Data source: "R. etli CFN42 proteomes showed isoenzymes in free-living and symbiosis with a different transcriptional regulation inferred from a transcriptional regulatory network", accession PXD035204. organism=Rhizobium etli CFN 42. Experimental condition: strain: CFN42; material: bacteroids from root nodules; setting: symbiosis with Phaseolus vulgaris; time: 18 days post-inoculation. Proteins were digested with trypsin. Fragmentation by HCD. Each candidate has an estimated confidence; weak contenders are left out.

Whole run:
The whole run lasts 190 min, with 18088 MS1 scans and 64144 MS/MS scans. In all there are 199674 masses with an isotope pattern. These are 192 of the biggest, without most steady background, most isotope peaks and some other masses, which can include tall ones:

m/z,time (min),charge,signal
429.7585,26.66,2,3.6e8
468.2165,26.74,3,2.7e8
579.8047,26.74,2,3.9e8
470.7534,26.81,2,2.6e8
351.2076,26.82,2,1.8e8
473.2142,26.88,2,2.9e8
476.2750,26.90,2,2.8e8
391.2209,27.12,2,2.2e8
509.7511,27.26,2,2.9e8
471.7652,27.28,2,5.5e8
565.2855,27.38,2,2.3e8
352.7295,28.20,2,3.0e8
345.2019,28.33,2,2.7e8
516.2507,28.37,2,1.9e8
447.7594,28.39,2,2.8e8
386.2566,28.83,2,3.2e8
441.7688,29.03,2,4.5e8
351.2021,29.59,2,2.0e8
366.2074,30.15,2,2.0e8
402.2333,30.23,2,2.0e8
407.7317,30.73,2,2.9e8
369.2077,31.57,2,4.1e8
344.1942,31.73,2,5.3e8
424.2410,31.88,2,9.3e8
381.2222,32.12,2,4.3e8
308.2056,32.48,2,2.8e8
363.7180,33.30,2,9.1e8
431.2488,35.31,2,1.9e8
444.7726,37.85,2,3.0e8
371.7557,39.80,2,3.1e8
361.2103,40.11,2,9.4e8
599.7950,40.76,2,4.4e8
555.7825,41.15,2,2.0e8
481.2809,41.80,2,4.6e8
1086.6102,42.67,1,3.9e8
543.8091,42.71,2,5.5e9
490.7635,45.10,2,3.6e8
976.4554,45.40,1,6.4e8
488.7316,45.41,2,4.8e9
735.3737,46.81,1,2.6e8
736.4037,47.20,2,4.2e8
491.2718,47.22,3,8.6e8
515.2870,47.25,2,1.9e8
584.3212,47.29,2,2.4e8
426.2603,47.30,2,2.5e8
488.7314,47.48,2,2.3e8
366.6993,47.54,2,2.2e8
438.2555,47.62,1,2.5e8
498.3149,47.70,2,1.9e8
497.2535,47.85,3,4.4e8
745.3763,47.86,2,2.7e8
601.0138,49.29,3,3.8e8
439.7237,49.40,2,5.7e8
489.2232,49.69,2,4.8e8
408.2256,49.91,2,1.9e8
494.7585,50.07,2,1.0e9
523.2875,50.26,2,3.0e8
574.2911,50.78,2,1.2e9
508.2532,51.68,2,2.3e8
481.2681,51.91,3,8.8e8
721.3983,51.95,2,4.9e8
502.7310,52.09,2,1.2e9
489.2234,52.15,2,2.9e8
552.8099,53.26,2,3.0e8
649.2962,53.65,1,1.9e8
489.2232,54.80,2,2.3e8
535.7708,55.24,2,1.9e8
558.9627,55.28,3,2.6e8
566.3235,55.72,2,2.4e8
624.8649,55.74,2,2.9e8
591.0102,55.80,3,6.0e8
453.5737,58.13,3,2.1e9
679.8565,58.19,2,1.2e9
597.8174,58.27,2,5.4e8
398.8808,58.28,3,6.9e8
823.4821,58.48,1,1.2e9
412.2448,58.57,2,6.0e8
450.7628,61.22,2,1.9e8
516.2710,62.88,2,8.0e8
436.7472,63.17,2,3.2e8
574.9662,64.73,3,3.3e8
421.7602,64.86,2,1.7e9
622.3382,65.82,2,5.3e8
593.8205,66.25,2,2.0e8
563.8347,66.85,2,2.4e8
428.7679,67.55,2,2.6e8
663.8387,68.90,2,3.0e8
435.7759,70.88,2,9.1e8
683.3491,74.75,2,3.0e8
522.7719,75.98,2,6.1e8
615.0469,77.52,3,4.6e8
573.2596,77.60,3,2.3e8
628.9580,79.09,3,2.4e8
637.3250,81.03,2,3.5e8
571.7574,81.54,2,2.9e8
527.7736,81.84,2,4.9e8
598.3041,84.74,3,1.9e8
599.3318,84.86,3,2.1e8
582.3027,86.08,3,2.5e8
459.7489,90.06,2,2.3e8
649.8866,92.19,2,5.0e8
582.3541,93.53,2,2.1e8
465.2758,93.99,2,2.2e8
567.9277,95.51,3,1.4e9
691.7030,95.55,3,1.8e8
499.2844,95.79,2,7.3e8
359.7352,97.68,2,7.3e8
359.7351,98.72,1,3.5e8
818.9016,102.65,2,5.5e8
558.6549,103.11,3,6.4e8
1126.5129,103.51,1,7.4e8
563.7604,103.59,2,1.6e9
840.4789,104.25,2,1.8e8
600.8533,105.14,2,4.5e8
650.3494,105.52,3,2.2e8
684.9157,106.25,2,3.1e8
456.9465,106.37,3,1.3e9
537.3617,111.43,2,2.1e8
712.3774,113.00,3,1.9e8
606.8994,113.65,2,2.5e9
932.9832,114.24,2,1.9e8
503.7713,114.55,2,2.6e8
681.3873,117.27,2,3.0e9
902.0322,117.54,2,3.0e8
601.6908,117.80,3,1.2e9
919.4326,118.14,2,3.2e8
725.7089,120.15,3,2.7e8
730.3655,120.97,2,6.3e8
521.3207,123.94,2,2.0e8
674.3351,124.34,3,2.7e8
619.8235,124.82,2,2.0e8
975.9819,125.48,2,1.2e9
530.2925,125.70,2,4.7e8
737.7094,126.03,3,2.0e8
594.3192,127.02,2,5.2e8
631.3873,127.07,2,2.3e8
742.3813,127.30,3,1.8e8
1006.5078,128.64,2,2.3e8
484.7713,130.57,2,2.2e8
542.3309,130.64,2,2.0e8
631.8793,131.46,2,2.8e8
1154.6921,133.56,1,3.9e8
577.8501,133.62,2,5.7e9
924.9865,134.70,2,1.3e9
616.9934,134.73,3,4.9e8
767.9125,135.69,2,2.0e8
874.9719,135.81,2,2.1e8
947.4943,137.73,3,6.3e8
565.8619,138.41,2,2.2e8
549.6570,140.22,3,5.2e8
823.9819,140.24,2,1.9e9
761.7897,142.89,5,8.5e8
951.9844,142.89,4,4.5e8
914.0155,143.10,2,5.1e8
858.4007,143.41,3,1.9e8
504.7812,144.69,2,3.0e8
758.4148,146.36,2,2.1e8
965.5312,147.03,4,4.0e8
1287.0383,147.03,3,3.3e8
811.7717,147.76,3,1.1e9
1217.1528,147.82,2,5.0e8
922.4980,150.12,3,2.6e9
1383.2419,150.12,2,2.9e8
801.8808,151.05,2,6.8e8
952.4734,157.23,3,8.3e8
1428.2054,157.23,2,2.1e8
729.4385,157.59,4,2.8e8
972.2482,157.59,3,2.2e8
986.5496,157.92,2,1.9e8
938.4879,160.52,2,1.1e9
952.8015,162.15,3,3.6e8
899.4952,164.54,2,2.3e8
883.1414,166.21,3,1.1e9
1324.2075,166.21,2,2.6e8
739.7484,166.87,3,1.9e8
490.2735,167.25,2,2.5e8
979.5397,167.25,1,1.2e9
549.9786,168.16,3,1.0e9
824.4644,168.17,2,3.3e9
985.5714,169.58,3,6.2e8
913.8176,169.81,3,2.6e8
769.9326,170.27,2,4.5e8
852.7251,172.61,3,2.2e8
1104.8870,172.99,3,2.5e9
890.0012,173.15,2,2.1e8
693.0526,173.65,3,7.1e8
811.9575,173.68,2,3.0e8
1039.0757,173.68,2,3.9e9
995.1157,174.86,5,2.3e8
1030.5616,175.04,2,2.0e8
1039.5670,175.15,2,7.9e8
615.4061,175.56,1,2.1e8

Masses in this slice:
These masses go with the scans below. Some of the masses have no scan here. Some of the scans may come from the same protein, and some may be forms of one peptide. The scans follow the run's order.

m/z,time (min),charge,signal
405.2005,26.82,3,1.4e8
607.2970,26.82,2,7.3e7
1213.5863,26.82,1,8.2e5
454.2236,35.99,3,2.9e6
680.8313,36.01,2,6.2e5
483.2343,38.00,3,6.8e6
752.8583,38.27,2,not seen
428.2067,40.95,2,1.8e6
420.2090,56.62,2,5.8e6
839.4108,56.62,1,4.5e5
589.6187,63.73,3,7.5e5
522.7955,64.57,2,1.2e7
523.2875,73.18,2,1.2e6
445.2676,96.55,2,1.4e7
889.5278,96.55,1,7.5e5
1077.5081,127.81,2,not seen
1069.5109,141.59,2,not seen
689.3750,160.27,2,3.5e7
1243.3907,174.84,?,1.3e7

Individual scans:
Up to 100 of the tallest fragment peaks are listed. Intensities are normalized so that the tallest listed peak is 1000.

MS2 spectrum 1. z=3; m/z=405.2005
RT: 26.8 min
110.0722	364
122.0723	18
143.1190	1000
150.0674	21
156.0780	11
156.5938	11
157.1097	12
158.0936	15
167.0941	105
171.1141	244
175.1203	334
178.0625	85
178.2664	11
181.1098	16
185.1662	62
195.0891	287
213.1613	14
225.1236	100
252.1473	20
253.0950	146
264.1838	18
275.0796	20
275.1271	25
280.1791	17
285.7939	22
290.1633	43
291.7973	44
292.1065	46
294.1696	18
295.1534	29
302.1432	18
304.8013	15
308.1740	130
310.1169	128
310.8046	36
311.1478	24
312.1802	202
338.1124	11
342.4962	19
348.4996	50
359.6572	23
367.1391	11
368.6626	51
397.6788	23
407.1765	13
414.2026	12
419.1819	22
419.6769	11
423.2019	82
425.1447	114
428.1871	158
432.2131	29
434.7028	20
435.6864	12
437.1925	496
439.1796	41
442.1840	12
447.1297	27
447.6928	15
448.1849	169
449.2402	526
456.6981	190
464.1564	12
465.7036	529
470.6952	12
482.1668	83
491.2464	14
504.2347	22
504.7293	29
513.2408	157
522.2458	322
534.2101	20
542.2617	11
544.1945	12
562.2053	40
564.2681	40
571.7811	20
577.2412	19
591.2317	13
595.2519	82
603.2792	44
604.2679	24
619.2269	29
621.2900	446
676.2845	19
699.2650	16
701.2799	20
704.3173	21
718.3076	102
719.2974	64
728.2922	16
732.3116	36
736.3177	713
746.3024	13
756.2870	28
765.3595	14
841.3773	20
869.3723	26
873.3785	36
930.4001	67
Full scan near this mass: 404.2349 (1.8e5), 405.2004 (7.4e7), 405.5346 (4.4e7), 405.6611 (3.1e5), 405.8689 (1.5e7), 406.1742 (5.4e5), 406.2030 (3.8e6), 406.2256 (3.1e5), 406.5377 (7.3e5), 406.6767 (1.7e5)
Annotation:
110.0722: H immonium
143.1190: a2
156.5938: y2++
157.1097: y1-H2O
158.0936: y1-NH3
167.0941: internal GH-CO
171.1141: b2
175.1203: y1
185.1662: internal VL-CO
195.0891: internal GH
213.1613: internal VL
225.1236: y3++
253.0950: internal HD
275.1271: internal HH
294.1696: y2-H2O
295.1534: y2-NH3
302.1432: y5-H2O++
308.1740: internal LGH
310.1169: internal GHD
310.8046: y8+++
311.1478: y5++
312.1802: y2
348.4996: y9+++
359.6572: y6-H2O++
367.1391: internal GHDG
368.6626: y6++
423.2019: internal LGHD
425.1447: internal HDGD
428.1871: y7-H2O++
432.2131: y3-NH3
437.1925: y7++
449.2402: y3
456.6981: y8-H2O++
465.7036: y8++
513.2408: y9-H2O++
522.2458: y9++
564.2681: y4
571.7811: y10++
603.2792: y5-H2O
604.2679: y5-NH3
621.2900: y5
718.3076: y6-H2O
719.2974: y6-NH3
736.3177: y6
765.3595: b8
873.3785: y7
930.4001: y8
Possible identities: {"AVLGHDGDHHR": 0.99}
Protein: Monophenol monooxygenase protein (RHE_PD00076, Q8KIL0)

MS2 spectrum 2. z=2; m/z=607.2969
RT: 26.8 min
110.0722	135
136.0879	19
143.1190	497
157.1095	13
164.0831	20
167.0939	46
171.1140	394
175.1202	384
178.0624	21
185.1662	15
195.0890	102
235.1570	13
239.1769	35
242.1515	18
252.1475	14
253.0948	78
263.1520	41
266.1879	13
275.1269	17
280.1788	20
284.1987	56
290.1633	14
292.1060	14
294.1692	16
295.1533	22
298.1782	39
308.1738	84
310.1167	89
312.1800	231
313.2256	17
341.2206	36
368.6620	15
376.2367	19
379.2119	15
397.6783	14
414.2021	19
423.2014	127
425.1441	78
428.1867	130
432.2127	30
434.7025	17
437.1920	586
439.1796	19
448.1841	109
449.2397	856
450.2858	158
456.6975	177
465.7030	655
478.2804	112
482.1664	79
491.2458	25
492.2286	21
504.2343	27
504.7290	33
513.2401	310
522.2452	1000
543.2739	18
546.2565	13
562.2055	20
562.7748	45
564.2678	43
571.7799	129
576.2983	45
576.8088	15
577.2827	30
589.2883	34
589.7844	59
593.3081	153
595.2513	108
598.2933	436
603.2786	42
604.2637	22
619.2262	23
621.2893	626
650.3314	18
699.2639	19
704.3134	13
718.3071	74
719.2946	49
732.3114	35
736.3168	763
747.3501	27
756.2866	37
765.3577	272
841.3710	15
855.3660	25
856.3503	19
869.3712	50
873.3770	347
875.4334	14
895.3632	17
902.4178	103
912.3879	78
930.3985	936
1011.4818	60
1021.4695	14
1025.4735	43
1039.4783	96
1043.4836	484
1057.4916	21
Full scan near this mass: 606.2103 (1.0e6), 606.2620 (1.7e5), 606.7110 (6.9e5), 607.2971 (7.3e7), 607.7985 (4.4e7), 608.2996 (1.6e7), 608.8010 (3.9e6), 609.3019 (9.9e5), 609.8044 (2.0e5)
The same neutral mass as scan 1, at another charge and at about the same time. Recurring here: that scan's y6, y6++, y7, y7++, y8, y8++, y9++ and y10++.
Annotation:
110.0722: H immonium
143.1190: a2
157.1095: y1-H2O
167.0939: internal GH-CO
171.1140: b2
175.1202: y1
195.0890: internal GH
253.0948: internal HD
266.1879: b3-H2O
275.1269: internal HH
284.1987: b3
294.1692: y2-H2O
295.1533: y2-NH3
308.1738: internal LGH
310.1167: internal GHD
312.1800: y2
313.2256: a4
341.2206: b4
368.6620: y6++
423.2014: internal LGHD
425.1441: internal HDGD
428.1867: y7-H2O++
432.2127: y3-NH3
437.1920: y7++
449.2397: y3
450.2858: a5
456.6975: y8-H2O++
465.7030: y8++
478.2804: b5
513.2401: y9-H2O++
522.2452: y9++
546.2565: y4-H2O
562.7748: y10-H2O++
564.2678: y4
571.7799: y10++
593.3081: b6
598.2933: precursor-H2O++
603.2786: y5-H2O
604.2637: y5-NH3
621.2893: y5
650.3314: b7
718.3071: y6-H2O
719.2946: y6-NH3
736.3168: y6
747.3501: b8-H2O
765.3577: b8
855.3660: y7-H2O
856.3503: y7-NH3
873.3770: y7
902.4178: b9
912.3879: y8-H2O
930.3985: y8
1011.4818: a10
1021.4695: b10-H2O
1025.4735: y9-H2O
1039.4783: b10
1043.4836: y9
Possible identities: {"AVLGHDGDHHR": 0.99}
Protein: Monophenol monooxygenase protein (RHE_PD00076, Q8KIL0)

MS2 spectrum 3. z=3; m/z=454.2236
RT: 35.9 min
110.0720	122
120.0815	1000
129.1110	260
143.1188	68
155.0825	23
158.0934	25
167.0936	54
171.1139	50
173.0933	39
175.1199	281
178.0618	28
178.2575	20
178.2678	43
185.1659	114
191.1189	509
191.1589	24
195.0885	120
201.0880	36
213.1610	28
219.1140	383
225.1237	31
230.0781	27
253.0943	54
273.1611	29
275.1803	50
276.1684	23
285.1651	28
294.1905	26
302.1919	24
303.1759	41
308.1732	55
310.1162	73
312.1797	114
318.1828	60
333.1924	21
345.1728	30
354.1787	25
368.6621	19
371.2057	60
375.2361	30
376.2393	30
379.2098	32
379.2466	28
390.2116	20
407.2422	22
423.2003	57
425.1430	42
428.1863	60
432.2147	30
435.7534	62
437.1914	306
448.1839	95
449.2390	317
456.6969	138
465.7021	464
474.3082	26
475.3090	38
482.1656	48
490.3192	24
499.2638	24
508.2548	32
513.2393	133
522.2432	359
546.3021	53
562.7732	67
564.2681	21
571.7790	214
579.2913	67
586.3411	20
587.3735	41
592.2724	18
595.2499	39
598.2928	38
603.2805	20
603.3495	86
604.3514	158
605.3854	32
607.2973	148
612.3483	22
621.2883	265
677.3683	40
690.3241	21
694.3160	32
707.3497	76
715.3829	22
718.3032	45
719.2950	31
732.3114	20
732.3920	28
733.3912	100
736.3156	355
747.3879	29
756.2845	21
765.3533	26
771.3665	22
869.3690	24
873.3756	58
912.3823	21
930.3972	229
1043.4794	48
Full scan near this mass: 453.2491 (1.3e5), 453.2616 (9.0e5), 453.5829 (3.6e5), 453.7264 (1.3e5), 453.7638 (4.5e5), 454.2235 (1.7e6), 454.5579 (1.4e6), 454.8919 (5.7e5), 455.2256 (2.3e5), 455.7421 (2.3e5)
Against scan 1, the neutral mass is about 147.07 Da heavier. Shared peaks include scan 1's y6, y6++, y7, y7++, y8, y8++, y9++ and y10++. Moved by the same mass: scan 1's b2 to 318.1828 (b3 here).
Annotation:
110.0720: H immonium
120.0815: F immonium
143.1188: internal AV-CO
158.0934: y1-NH3
167.0936: internal GH-CO
171.1139: internal AV
175.1199: y1
185.1659: internal VL-CO
191.1189: a2
195.0885: internal GH
213.1610: internal VL
219.1140: b2
225.1237: y3++
253.0943: internal HD
308.1732: internal LGH
310.1162: internal GHD
312.1797: y2
318.1828: b3
368.6621: y6++
407.2422: internal VLGH
423.2003: internal LGHD
425.1430: internal HDGD
428.1863: y7-H2O++
432.2147: y3-NH3
437.1914: y7++
449.2390: y3
456.6969: y8-H2O++
465.7021: y8++
513.2393: y9-H2O++
522.2432: y9++
562.7732: y10-H2O++
564.2681: y4
571.7790: y10++
598.2928: y11-H2O++
603.2805: y5-H2O
607.2973: y11++
621.2883: y5
718.3032: y6-H2O
719.2950: y6-NH3
736.3156: y6
873.3756: y7
912.3823: y8-H2O
930.3972: y8
1043.4794: y9
Possible identities: {"FAVLGHDGDHHR": 0.99}
Protein: Monophenol monooxygenase protein (RHE_PD00076, Q8KIL0)

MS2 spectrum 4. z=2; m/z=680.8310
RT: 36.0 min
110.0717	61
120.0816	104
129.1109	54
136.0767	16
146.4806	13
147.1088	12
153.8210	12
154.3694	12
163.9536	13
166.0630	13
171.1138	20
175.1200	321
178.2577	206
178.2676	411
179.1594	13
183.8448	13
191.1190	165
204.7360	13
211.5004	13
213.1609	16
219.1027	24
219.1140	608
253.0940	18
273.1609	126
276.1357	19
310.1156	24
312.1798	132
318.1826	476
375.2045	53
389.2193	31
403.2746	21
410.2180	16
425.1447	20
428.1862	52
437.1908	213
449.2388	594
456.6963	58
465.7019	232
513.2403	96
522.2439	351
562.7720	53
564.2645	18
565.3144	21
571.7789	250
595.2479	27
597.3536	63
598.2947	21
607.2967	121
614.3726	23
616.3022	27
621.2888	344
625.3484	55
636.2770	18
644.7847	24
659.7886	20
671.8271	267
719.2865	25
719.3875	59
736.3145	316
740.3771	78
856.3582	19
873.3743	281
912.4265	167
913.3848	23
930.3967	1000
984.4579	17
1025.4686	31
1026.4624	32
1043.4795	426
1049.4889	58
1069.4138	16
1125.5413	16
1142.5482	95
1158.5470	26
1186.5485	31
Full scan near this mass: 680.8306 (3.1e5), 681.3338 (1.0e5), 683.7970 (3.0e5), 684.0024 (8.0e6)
Same neutral mass as scan 3, at another charge and at about the same time. The peaks in common include scan 3's y7, y7++, y8, y8++, y9, y9++, y10++ and y11++.
Annotation:
110.0717: H immonium
120.0816: F immonium
171.1138: internal AV
175.1200: y1
191.1190: a2
213.1609: internal VL
219.1140: b2
253.0940: internal HD
310.1156: internal GHD
312.1798: y2
318.1826: b3
425.1447: internal HDGD
428.1862: y7-H2O++
437.1908: y7++
449.2388: y3
456.6963: y8-H2O++
465.7019: y8++
513.2403: y9-H2O++
522.2439: y9++
562.7720: y10-H2O++
564.2645: y4
571.7789: y10++
597.3536: a6
598.2947: y11-H2O++
607.2967: y11++
621.2888: y5
625.3484: b6
671.8271: precursor-H2O++
719.2865: y6-NH3
736.3145: y6
740.3771: b7
873.3743: y7
912.4265: b9
930.3967: y8
1025.4686: y9-H2O
1026.4624: y9-NH3
1043.4795: y9
1049.4889: b10
1142.5482: y10
1158.5470: a11
1186.5485: b11
Possible identities: {"FAVLGHDGDHHR": 0.99}
Protein: Monophenol monooxygenase protein (RHE_PD00076, Q8KIL0)

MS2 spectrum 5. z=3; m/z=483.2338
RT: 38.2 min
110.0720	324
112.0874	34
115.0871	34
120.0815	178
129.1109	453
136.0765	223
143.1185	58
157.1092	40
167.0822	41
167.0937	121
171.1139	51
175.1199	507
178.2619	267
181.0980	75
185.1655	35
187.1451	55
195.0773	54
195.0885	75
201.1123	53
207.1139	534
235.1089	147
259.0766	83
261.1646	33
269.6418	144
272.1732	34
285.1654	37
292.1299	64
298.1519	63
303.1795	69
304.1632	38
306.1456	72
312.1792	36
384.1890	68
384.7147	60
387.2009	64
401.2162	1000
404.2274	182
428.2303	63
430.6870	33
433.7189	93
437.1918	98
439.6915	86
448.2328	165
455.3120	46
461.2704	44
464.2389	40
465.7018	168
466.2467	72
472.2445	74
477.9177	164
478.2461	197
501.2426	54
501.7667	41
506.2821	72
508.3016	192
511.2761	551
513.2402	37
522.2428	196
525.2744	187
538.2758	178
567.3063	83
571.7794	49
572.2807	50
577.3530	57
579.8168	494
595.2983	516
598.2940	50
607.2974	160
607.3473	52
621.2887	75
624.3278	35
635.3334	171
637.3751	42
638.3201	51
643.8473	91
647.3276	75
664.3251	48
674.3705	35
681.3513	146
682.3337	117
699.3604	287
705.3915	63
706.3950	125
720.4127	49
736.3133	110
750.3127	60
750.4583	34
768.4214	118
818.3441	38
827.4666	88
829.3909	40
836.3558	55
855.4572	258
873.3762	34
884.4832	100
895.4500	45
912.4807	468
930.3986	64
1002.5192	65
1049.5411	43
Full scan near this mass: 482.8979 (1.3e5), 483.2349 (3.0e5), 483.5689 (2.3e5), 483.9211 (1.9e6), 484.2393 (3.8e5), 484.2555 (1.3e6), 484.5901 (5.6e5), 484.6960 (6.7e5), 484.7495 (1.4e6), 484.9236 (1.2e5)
Relative to scan 3, this peptide measures about 87.03 Da heavier. Recurring here: that scan's y6, y7, y7++, y8, y8++, y9++, y10++ and y11++. Shifted by that mass: scan 3's b2 to 306.1456 (b3 here).
Annotation:
110.0720: H immonium
112.0874: R-NH3 immonium
120.0815: F immonium
157.1092: y1-H2O
175.1199: y1
207.1139: a2
235.1089: b2
306.1456: b3
312.1792: y2
387.2009: b4-H2O
437.1918: y7++
465.7018: y8++
513.2402: y9-H2O++
522.2428: y9++
571.7794: y10++
572.2807: y10++ 13C
598.2940: y11-H2O++
607.2974: y11++
621.2887: y5
736.3133: y6
873.3762: y7
930.3986: y8
Possible identities: {"SFAVLGHDGDHHR": 0.99}
Protein: Monophenol monooxygenase protein (RHE_PD00076, Q8KIL0)

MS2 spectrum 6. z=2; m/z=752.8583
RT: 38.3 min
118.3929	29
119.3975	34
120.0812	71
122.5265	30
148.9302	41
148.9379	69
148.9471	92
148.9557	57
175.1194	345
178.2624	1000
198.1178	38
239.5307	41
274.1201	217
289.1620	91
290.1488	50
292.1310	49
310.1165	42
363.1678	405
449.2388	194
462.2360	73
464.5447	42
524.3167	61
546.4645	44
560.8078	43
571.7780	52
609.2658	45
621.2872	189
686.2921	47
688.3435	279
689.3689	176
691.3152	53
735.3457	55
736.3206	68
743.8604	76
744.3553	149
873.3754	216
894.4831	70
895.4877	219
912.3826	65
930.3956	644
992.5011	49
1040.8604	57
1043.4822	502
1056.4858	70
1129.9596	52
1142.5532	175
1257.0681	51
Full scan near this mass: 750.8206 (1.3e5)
Compared with scan 5, the neutral mass is about 57.02 Da heavier. Recurring here: that scan's y1, y5, y6, y7, y8 and y10++. Shifted by that mass: scan 5's b2 to 292.1310 (b3 here), b3 to 363.1678 (b4 here).
Annotation:
120.0812: F immonium
175.1194: y1
274.1201: b3-H2O
292.1310: b3
310.1165: internal GHD
363.1678: b4
449.2388: y3
462.2360: b5
571.7780: y10++
621.2872: y5
736.3206: y6
743.8604: precursor-H2O++
873.3754: y7
912.3826: y8-H2O
930.3956: y8
1043.4822: y9
1056.4858: b11
1142.5532: y10
Possible identities: {"GSFAVLGHDGDHHR": 0.99}
Protein: Monophenol monooxygenase protein (RHE_PD00076, Q8KIL0)

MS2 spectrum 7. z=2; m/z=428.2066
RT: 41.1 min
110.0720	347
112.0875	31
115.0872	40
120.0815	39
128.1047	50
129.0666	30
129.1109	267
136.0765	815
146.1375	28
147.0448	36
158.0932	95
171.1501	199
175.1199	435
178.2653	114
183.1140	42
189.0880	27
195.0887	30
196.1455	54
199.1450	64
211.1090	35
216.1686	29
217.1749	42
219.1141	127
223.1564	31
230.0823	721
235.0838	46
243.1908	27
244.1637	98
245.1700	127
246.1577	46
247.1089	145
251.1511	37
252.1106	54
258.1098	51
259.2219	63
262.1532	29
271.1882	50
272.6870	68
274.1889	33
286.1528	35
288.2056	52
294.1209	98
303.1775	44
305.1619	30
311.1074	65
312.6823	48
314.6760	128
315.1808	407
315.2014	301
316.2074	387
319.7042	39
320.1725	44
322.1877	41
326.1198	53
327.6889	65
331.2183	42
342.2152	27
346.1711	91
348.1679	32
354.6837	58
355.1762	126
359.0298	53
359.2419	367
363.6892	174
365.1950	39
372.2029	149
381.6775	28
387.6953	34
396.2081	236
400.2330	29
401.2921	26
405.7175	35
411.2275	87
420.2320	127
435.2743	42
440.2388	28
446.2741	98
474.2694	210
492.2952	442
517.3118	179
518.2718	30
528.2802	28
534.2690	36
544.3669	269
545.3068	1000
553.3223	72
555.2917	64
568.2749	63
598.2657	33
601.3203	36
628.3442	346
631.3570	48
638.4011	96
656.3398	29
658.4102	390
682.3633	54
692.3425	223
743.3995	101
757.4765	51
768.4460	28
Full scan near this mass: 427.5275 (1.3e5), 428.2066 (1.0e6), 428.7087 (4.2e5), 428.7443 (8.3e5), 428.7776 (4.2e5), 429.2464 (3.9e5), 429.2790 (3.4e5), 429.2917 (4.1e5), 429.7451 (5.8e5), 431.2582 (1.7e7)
Annotation:
112.0875: R-NH3 immonium
136.0765: Y immonium
158.0932: y1-NH3
175.1199: y1
247.1089: b2-CH4SO
258.1098: internal ADA
288.2056: y2
311.1074: b2
342.2152: y3-NH3
359.2419: y3
396.2081: precursor-CH4SO++
474.2694: y4
528.2802: y5-NH3
545.3068: y5
628.3442: y6-CH4SO
692.3425: y6
Possible identities: {"YM(ox)ADALR": 0.99}
Protein: 3-phosphoshikimate 1-carboxyvinyltransferase (aroA, Q2KBU1)
Probable co-eluting peptide: INHGIFR [z=2] - y2 322.1877, b3 365.1950, y3 435.2743, y4 492.2952, y6 743.3995

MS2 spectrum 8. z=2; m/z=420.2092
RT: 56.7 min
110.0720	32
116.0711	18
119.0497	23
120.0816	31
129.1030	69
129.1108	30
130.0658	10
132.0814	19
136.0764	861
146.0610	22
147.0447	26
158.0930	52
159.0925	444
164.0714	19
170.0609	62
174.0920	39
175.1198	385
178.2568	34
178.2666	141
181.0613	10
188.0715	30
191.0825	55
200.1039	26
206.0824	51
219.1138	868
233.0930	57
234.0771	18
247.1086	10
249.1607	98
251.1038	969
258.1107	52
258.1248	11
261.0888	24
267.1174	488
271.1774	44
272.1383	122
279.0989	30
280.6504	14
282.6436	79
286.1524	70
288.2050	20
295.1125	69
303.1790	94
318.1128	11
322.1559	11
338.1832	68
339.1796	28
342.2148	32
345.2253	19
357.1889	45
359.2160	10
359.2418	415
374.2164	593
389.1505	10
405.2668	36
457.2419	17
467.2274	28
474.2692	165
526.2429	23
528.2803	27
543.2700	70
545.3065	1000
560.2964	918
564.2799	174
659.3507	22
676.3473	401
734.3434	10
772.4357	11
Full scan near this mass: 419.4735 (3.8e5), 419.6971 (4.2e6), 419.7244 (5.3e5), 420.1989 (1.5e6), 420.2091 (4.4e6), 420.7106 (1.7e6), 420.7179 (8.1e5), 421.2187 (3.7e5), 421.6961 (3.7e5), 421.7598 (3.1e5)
Compared with scan 7, the neutral mass is about 15.99 Da lighter. The peaks in common include scan 7's y1, y2, y3, y4 and y5. Shifted by that mass: scan 7's b2 to 295.1125, y6 to 676.3473.
Annotation:
136.0764: Y immonium
158.0930: y1-NH3
175.1198: y1
258.1107: internal ADA
267.1174: a2
271.1774: y2-NH3
288.2050: y2
295.1125: b2
318.1128: internal MAD
342.2148: y3-NH3
359.2418: y3
389.1505: internal MADA
457.2419: y4-NH3
474.2692: y4
528.2803: y5-NH3
545.3065: y5
676.3473: y6
Possible identities: {"YMADALR": 0.99}
Protein: 3-phosphoshikimate 1-carboxyvinyltransferase (aroA, Q2KBU1)

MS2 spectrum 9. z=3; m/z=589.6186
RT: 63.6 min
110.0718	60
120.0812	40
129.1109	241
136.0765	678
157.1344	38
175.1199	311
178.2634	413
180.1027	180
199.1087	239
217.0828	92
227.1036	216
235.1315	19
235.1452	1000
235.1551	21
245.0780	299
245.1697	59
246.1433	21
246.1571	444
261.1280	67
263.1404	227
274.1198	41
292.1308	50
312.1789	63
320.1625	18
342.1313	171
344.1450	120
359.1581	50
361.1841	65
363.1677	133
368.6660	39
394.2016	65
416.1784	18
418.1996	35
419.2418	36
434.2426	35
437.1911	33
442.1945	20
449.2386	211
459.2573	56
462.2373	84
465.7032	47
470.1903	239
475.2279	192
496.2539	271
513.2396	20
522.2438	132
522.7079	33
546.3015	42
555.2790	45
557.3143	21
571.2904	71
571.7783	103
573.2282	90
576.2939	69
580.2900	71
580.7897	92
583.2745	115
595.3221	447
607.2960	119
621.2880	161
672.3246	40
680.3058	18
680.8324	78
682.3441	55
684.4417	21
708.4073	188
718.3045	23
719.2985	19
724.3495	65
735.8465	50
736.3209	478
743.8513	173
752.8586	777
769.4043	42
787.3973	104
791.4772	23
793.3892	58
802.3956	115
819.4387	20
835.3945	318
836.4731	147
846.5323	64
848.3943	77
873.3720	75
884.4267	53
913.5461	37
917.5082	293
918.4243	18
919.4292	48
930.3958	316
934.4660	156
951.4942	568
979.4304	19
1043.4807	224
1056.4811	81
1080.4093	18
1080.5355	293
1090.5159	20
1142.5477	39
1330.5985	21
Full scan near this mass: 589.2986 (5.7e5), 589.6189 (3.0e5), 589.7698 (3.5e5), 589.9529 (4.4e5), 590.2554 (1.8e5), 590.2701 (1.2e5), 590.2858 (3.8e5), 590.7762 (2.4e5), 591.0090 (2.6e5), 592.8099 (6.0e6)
Against scan 6, this peptide measures about 262.13 Da heavier. The peaks in common include scan 6's y3, y5, y6, y7, y8, y9, y10 and y10++.
Annotation:
110.0718: H immonium
120.0812: F immonium
136.0765: Y immonium
175.1199: y1
235.1452: a2
263.1404: b2
274.1198: y4-NH3++
292.1308: internal GSF
312.1789: y2
320.1625: b3
363.1677: internal GSFA
437.1911: y7++
449.2386: y3
465.7032: y8++
513.2396: y9-H2O++
522.2438: y9++
571.7783: y10++
607.2960: y11++
621.2880: y5
672.3246: y12-NH3++
680.8324: y12++
718.3045: y6-H2O
724.3495: y13++
736.3209: y6
743.8513: y14-H2O++
752.8586: y14++
793.3892: y15-H2O++
802.3956: y15++
819.4387: b8-H2O
873.3720: y7
930.3958: y8
1043.4807: y9
1142.5477: y10
Possible identities: {"YVGSFAVLGHDGDHHR": 0.99}
Protein: Monophenol monooxygenase protein (RHE_PD00076, Q8KIL0)

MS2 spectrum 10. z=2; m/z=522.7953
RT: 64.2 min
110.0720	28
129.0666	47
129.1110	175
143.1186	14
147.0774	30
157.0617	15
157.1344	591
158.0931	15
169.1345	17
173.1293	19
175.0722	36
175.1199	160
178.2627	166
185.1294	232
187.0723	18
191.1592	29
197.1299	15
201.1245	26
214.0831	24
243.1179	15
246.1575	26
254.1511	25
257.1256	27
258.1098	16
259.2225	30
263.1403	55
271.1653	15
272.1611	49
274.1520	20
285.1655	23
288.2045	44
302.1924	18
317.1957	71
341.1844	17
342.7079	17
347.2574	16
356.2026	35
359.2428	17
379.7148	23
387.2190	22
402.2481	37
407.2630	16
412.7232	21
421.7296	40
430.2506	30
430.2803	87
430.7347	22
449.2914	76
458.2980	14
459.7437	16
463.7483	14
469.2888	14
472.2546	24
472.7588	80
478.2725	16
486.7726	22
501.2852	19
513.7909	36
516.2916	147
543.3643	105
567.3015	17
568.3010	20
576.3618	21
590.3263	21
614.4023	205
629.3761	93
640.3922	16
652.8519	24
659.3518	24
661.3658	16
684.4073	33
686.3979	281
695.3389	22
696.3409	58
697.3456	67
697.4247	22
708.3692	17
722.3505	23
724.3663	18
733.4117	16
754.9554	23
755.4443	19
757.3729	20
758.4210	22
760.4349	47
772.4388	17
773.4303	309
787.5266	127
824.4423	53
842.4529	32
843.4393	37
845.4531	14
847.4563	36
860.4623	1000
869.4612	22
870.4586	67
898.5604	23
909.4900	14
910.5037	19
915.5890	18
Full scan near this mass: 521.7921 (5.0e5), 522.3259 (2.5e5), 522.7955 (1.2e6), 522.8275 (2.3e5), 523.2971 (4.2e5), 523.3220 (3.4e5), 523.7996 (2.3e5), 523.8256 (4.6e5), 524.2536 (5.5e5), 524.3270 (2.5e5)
Annotation:
147.0774: internal SS-CO
157.0617: internal SS-H2O
157.1344: a2
158.0931: y1-NH3
173.1293: internal LS-CO
175.0722: internal SS
175.1199: y1
185.1294: b2
201.1245: internal LS
254.1511: b3-H2O
272.1611: b3
288.2045: y2
341.1844: b4-H2O
387.2190: y7++
402.2481: y3
421.7296: y8-H2O++
430.7347: y8++
478.2725: y9-H2O++
513.7909: precursor-H2O++
516.2916: y4
629.3761: y5
686.3979: y6
773.4303: y7
842.4529: y8-H2O
843.4393: y8-NH3
860.4623: y8
Possible identities: {"ALSSGLNNIR": 0.99}
Protein: 3-phosphoshikimate 1-carboxyvinyltransferase (aroA, Q2KBU1)

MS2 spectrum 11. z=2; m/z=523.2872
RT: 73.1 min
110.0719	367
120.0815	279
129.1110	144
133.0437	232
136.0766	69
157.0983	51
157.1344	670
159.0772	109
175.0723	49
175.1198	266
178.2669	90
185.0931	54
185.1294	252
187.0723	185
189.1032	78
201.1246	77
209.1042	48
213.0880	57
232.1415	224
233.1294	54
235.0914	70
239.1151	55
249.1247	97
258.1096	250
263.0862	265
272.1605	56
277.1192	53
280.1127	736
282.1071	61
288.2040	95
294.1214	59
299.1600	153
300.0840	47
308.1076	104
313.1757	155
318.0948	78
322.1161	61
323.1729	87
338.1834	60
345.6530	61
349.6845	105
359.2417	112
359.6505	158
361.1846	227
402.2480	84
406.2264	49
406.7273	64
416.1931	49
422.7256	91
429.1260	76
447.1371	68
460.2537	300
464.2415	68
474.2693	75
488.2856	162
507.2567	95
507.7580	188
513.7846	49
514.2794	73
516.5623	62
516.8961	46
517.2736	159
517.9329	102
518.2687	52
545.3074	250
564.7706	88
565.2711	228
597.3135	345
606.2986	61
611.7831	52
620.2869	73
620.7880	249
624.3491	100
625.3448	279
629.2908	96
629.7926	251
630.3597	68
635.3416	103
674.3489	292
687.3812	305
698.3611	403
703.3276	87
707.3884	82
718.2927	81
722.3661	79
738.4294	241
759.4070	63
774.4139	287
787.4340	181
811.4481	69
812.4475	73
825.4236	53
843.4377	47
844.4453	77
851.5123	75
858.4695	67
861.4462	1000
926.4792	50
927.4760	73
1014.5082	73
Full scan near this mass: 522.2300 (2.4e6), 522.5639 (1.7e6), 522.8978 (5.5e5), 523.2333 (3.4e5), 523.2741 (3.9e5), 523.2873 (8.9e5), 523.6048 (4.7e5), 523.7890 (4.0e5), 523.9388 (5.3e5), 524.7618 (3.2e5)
Against scan 10, the neutral mass is about 0.98 Da heavier. Shared peaks include that scan's b2, b3, y1, y2 and y3. Shifted by that mass: that scan's y4 to 517.2736, y5 to 630.3597, y6 to 687.3812, y7 to 774.4139, y8 to 861.4462.
Annotation:
157.1344: a2
175.1198: y1
185.1294: b2
272.1605: b3
288.2040: y2
402.2480: y3
514.2794: precursor-H2O++
517.2736: y4
630.3597: y5
687.3812: y6
774.4139: y7
843.4377: y8-H2O
861.4462: y8
Possible identities: {"ALSSGLN(deam)NIR": 0.95, "ALSSGLNN(deam)IR": 0.05}
Protein: 3-phosphoshikimate 1-carboxyvinyltransferase (aroA, Q2KBU1)

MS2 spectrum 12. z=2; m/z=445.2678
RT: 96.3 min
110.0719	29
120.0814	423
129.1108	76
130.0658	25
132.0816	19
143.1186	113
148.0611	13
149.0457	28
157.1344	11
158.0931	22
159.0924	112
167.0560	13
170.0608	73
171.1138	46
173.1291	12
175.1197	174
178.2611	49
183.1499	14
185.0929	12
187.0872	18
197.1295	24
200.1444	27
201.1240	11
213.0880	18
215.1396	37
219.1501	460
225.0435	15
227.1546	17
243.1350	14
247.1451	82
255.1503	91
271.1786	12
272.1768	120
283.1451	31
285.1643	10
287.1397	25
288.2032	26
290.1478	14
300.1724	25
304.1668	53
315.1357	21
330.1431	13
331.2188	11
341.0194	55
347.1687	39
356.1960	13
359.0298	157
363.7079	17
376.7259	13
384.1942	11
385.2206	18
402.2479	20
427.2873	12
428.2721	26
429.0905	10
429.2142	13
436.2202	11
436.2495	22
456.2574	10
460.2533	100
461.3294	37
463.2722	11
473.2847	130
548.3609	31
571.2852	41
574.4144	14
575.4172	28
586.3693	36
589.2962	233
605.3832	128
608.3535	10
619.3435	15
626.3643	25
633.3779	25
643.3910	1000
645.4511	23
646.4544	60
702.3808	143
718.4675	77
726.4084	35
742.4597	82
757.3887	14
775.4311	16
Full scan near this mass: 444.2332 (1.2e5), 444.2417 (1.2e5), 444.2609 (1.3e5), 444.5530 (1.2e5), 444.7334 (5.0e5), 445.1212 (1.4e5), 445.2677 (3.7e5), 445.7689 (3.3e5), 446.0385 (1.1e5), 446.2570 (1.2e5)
Annotation:
120.0814: F immonium
143.1186: internal GI-CO
158.0931: y1-NH3
171.1138: internal GI
175.1197: y1
219.1501: a2
247.1451: b2
271.1786: y2-NH3
288.2032: y2
304.1668: b3
356.1960: internal GIAN
385.2206: y3-NH3
402.2479: y3
456.2574: y4-NH3
473.2847: y4
586.3693: y5
626.3643: y6-NH3
643.3910: y6
742.4597: y7
Possible identities: {"FVGIANLR": 0.99}
Protein: 3-phosphoshikimate 1-carboxyvinyltransferase (aroA, Q2KBU1)

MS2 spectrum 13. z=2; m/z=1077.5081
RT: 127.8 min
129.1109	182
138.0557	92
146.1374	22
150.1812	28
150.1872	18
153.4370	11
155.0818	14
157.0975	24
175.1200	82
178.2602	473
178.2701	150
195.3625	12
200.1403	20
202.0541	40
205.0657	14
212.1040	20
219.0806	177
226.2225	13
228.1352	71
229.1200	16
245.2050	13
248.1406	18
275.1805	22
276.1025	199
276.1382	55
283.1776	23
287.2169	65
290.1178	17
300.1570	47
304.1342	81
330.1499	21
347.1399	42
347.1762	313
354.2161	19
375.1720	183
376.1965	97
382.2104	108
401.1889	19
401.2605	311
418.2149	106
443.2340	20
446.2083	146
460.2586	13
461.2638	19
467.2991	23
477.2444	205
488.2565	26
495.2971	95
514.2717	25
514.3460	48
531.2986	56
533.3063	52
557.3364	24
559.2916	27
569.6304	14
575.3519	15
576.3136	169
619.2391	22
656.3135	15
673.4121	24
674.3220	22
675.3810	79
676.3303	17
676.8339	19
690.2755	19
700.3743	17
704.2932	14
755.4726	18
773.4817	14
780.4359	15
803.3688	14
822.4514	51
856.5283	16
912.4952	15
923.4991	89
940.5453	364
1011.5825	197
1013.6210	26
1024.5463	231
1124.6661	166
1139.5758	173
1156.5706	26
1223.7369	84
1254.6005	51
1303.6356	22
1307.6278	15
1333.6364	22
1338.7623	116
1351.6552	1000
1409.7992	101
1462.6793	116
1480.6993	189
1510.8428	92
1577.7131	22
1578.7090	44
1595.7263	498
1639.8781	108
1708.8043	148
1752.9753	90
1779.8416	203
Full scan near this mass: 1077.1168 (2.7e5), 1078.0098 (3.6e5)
Annotation:
155.0818: b2-CH4SO
157.0975: internal GV
175.1200: y1
205.0657: internal M(ox)G
212.1040: b3-CH4SO
219.0806: b2
228.1352: internal GVA
229.1200: internal ID
276.1025: b3
300.1570: internal AID
304.1342: internal M(ox)GV
347.1762: a4
375.1720: b4
376.1965: y4
382.2104: b5-CH4SO
418.2149: a5
446.2083: b5
477.2444: y5
495.2971: b6-CH4SO
531.2986: a6
559.2916: b6
576.3136: y6
656.3135: b7-H2O
674.3220: b7
675.3810: y7
676.3303: y13++
676.8339: y13++ 13C
803.3688: b8
822.4514: y8
923.4991: y9
1024.5463: y10
1139.5758: y11
1254.6005: y12
1333.6364: y13-H2O
1351.6552: y13
1462.6793: y14-H2O
1480.6993: y14
1577.7131: y15-H2O
1578.7090: b15
1595.7263: y15
1708.8043: y16
1779.8416: y17
Possible identities: {"AM(ox)GVAIDEPDDTTFVVTGSGR": 0.99}
Protein: 3-phosphoshikimate 1-carboxyvinyltransferase (aroA, Q2KBU1)

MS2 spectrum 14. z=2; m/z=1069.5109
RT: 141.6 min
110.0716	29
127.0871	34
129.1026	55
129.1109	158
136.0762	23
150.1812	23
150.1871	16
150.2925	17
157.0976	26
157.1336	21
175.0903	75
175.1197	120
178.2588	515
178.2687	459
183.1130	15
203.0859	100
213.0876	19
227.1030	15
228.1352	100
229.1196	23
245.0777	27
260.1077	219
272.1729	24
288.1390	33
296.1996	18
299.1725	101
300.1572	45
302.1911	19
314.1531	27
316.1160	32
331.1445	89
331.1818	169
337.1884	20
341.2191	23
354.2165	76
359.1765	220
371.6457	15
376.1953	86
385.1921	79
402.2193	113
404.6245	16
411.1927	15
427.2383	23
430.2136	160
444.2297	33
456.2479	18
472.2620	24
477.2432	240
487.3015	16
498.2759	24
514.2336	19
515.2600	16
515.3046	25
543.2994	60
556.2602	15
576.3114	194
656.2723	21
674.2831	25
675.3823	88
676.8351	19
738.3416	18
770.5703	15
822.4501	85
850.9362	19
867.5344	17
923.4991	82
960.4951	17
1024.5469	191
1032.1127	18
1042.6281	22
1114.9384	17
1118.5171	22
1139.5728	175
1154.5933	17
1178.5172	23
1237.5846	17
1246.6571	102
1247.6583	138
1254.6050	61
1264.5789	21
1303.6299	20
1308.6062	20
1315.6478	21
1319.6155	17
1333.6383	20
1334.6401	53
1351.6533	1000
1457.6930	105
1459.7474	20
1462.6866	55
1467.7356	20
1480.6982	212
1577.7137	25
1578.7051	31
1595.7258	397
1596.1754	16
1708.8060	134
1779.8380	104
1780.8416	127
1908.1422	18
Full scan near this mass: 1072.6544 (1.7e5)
Compared with scan 13, this peptide measures about 15.99 Da lighter. The peaks in common include scan 13's y10, y11, y12, y13, y14, y15, y16 and y17. Shifted by that mass: scan 13's b2 to 203.0859, b3 to 260.1077, b4 to 359.1765, b5 to 430.2136, b6 to 543.2994.
Annotation:
129.1026: internal GV-CO
157.0976: internal GV
175.0903: a2
175.1197: y1
203.0859: b2
213.0876: internal PD
227.1030: internal EP
228.1352: internal GVA
229.1196: internal ID
245.0777: internal DE
260.1077: b3
288.1390: internal MGV
300.1572: internal AID
331.1818: a4
341.2191: internal GVAI
359.1765: b4
376.1953: y4
402.2193: a5
430.2136: b5
477.2432: y5
515.3046: a6
543.2994: b6
576.3114: y6
675.3823: y7
822.4501: y8
923.4991: y9
1024.5469: y10
1139.5728: y11
1237.5846: y12-NH3
1254.6050: y12
1333.6383: y13-H2O
1334.6401: y13-NH3
1351.6533: y13
1462.6866: y14-H2O
1480.6982: y14
1577.7137: y15-H2O
1578.7051: y15-NH3
1595.7258: y15
1708.8060: y16
1779.8380: y17
1780.8416: y17 13C
Possible identities: {"AMGVAIDEPDDTTFVVTGSGR": 0.99}
Protein: 3-phosphoshikimate 1-carboxyvinyltransferase (aroA, Q2KBU1)

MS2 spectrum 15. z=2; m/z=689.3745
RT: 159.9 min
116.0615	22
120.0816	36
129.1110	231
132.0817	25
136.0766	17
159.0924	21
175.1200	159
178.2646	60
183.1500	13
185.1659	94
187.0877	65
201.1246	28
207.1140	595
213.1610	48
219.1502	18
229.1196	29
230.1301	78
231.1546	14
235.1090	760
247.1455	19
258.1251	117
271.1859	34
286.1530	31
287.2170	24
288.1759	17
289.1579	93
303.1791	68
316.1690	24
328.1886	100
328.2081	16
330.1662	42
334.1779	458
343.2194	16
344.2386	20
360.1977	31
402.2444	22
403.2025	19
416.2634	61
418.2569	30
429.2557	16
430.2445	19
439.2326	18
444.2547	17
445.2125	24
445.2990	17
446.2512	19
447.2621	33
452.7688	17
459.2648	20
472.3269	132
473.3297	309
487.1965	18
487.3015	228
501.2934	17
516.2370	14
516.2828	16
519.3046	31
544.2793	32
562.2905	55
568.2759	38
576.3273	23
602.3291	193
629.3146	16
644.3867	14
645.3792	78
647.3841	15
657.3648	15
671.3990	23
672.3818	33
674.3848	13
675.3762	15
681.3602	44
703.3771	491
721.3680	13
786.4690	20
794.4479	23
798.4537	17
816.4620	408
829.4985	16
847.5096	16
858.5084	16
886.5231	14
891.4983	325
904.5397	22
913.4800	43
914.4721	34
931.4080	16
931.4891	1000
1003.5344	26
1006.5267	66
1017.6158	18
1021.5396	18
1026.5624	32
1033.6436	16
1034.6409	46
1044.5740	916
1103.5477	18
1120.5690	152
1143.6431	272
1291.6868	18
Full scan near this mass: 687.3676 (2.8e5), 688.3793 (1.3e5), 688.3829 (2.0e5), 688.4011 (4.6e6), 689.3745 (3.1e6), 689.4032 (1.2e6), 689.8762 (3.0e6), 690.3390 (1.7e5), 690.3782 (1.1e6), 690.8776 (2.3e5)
Annotation:
120.0816: F immonium
175.1200: y1
185.1659: internal VL-CO
201.1246: internal LD-CO
207.1140: a2
213.1610: internal VL
219.1502: internal FV-CO
229.1196: internal LD
235.1090: b2
247.1455: internal FV
286.1530: y2-NH3
303.1791: y2
316.1690: b3-H2O
328.1886: internal VLD
330.1662: internal DLT
334.1779: b3
416.2634: y3
429.2557: b4-H2O
447.2621: b4
487.3015: y4
544.2793: b5-H2O
562.2905: b5
602.3291: y5
647.3841: a6
657.3648: b6-H2O
675.3762: b6
703.3771: y6
798.4537: y7-H2O
816.4620: y7
913.4800: y8-H2O
931.4891: y8
1026.5624: y9-H2O
1044.5740: y9
1143.6431: y10
Possible identities: {"SFVLDLTDAIQR": 0.99}
Protein: Monophenol monooxygenase protein (RHE_PD00076, Q8KIL0)

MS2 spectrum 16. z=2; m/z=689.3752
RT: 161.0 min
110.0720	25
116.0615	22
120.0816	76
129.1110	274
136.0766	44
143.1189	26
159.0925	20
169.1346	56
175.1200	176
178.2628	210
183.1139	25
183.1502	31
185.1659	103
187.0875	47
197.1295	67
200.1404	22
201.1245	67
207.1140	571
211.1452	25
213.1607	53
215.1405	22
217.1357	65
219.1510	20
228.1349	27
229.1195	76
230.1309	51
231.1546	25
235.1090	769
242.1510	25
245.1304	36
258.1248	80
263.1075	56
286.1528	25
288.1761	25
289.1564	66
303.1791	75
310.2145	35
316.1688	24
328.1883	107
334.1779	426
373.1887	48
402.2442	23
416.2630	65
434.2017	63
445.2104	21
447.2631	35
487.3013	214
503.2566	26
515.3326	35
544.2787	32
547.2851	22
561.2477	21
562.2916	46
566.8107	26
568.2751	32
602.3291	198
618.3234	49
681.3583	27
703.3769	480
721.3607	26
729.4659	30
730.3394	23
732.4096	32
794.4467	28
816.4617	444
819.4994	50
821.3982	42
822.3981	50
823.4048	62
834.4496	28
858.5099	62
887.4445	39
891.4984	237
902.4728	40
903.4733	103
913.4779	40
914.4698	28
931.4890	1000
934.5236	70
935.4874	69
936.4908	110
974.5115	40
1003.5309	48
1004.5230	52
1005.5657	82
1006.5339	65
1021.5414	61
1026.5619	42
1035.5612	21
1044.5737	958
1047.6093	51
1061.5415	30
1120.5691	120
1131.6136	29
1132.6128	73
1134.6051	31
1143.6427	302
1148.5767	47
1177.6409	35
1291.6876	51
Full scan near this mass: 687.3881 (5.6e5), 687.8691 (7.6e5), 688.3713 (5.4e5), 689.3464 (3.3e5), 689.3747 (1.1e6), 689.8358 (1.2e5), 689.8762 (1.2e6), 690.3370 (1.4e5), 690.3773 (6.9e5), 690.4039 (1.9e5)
Same precursor as scan 15. Shared peaks include scan 15's y3, y4, y5, y6, y7, y8, y9 and y10.
Annotation:
120.0816: F immonium
175.1200: y1
185.1659: internal VL-CO
197.1295: internal LT-H2O
201.1245: internal LD-CO
207.1140: a2
213.1607: internal VL
215.1405: internal LT
229.1195: internal LD
235.1090: b2
242.1510: internal IQ
286.1528: y2-NH3
303.1791: y2
316.1688: b3-H2O
328.1883: internal VLD
334.1779: b3
416.2630: y3
447.2631: b4
487.3013: y4
544.2787: b5-H2O
562.2916: b5
602.3291: y5
703.3769: y6
816.4617: y7
913.4779: y8-H2O
914.4698: y8-NH3
931.4890: y8
1026.5619: y9-H2O
1044.5737: y9
1143.6427: y10
Possible identities: {"SFVLDLTDAIQR": 0.99}
Protein: Monophenol monooxygenase protein (RHE_PD00076, Q8KIL0)

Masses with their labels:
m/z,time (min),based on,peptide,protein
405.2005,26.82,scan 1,AVLGHDGDHHR,Monophenol monooxygenase protein (Q8KIL0)
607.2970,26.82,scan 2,AVLGHDGDHHR,Monophenol monooxygenase protein (Q8KIL0)
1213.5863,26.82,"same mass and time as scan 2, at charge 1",AVLGHDGDHHR,Monophenol monooxygenase protein (Q8KIL0)
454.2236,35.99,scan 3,FAVLGHDGDHHR,Monophenol monooxygenase protein (Q8KIL0)
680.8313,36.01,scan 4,FAVLGHDGDHHR,Monophenol monooxygenase protein (Q8KIL0)
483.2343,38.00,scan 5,SFAVLGHDGDHHR,Monophenol monooxygenase protein (Q8KIL0)
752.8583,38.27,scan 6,GSFAVLGHDGDHHR,Monophenol monooxygenase protein (Q8KIL0)
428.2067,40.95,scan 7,YM(ox)ADALR,aroA
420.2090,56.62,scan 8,YMADALR,aroA
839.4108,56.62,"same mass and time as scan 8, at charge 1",YMADALR,aroA
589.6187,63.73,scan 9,YVGSFAVLGHDGDHHR,Monophenol monooxygenase protein (Q8KIL0)
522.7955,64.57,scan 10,ALSSGLNNIR,aroA
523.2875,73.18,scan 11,ALSSGLN(deam)NIR (site uncertain),aroA
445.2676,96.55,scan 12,FVGIANLR,aroA
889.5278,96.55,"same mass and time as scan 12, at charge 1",FVGIANLR,aroA
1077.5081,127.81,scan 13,AM(ox)GVAIDEPDDTTFVVTGSGR,aroA
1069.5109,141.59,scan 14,AMGVAIDEPDDTTFVVTGSGR,aroA
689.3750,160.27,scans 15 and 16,SFVLDLTDAIQR,Monophenol monooxygenase protein (Q8KIL0)
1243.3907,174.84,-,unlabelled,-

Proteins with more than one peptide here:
- Scans 1, 2, 3, 4, 5, 6, 9, 15 and 16: 6 peptides of Monophenol monooxygenase protein (RHE_PD00076, Q8KIL0). These scans cover residues 538-553 and 556-567 of its 609 residues.
- Scans 7, 8, 10, 11, 12, 13 and 14: 4 peptides of 3-phosphoshikimate 1-carboxyvinyltransferase (aroA, Q2KBU1). These scans cover residues 56-83, 315-322 and 331-340 of its 420 residues.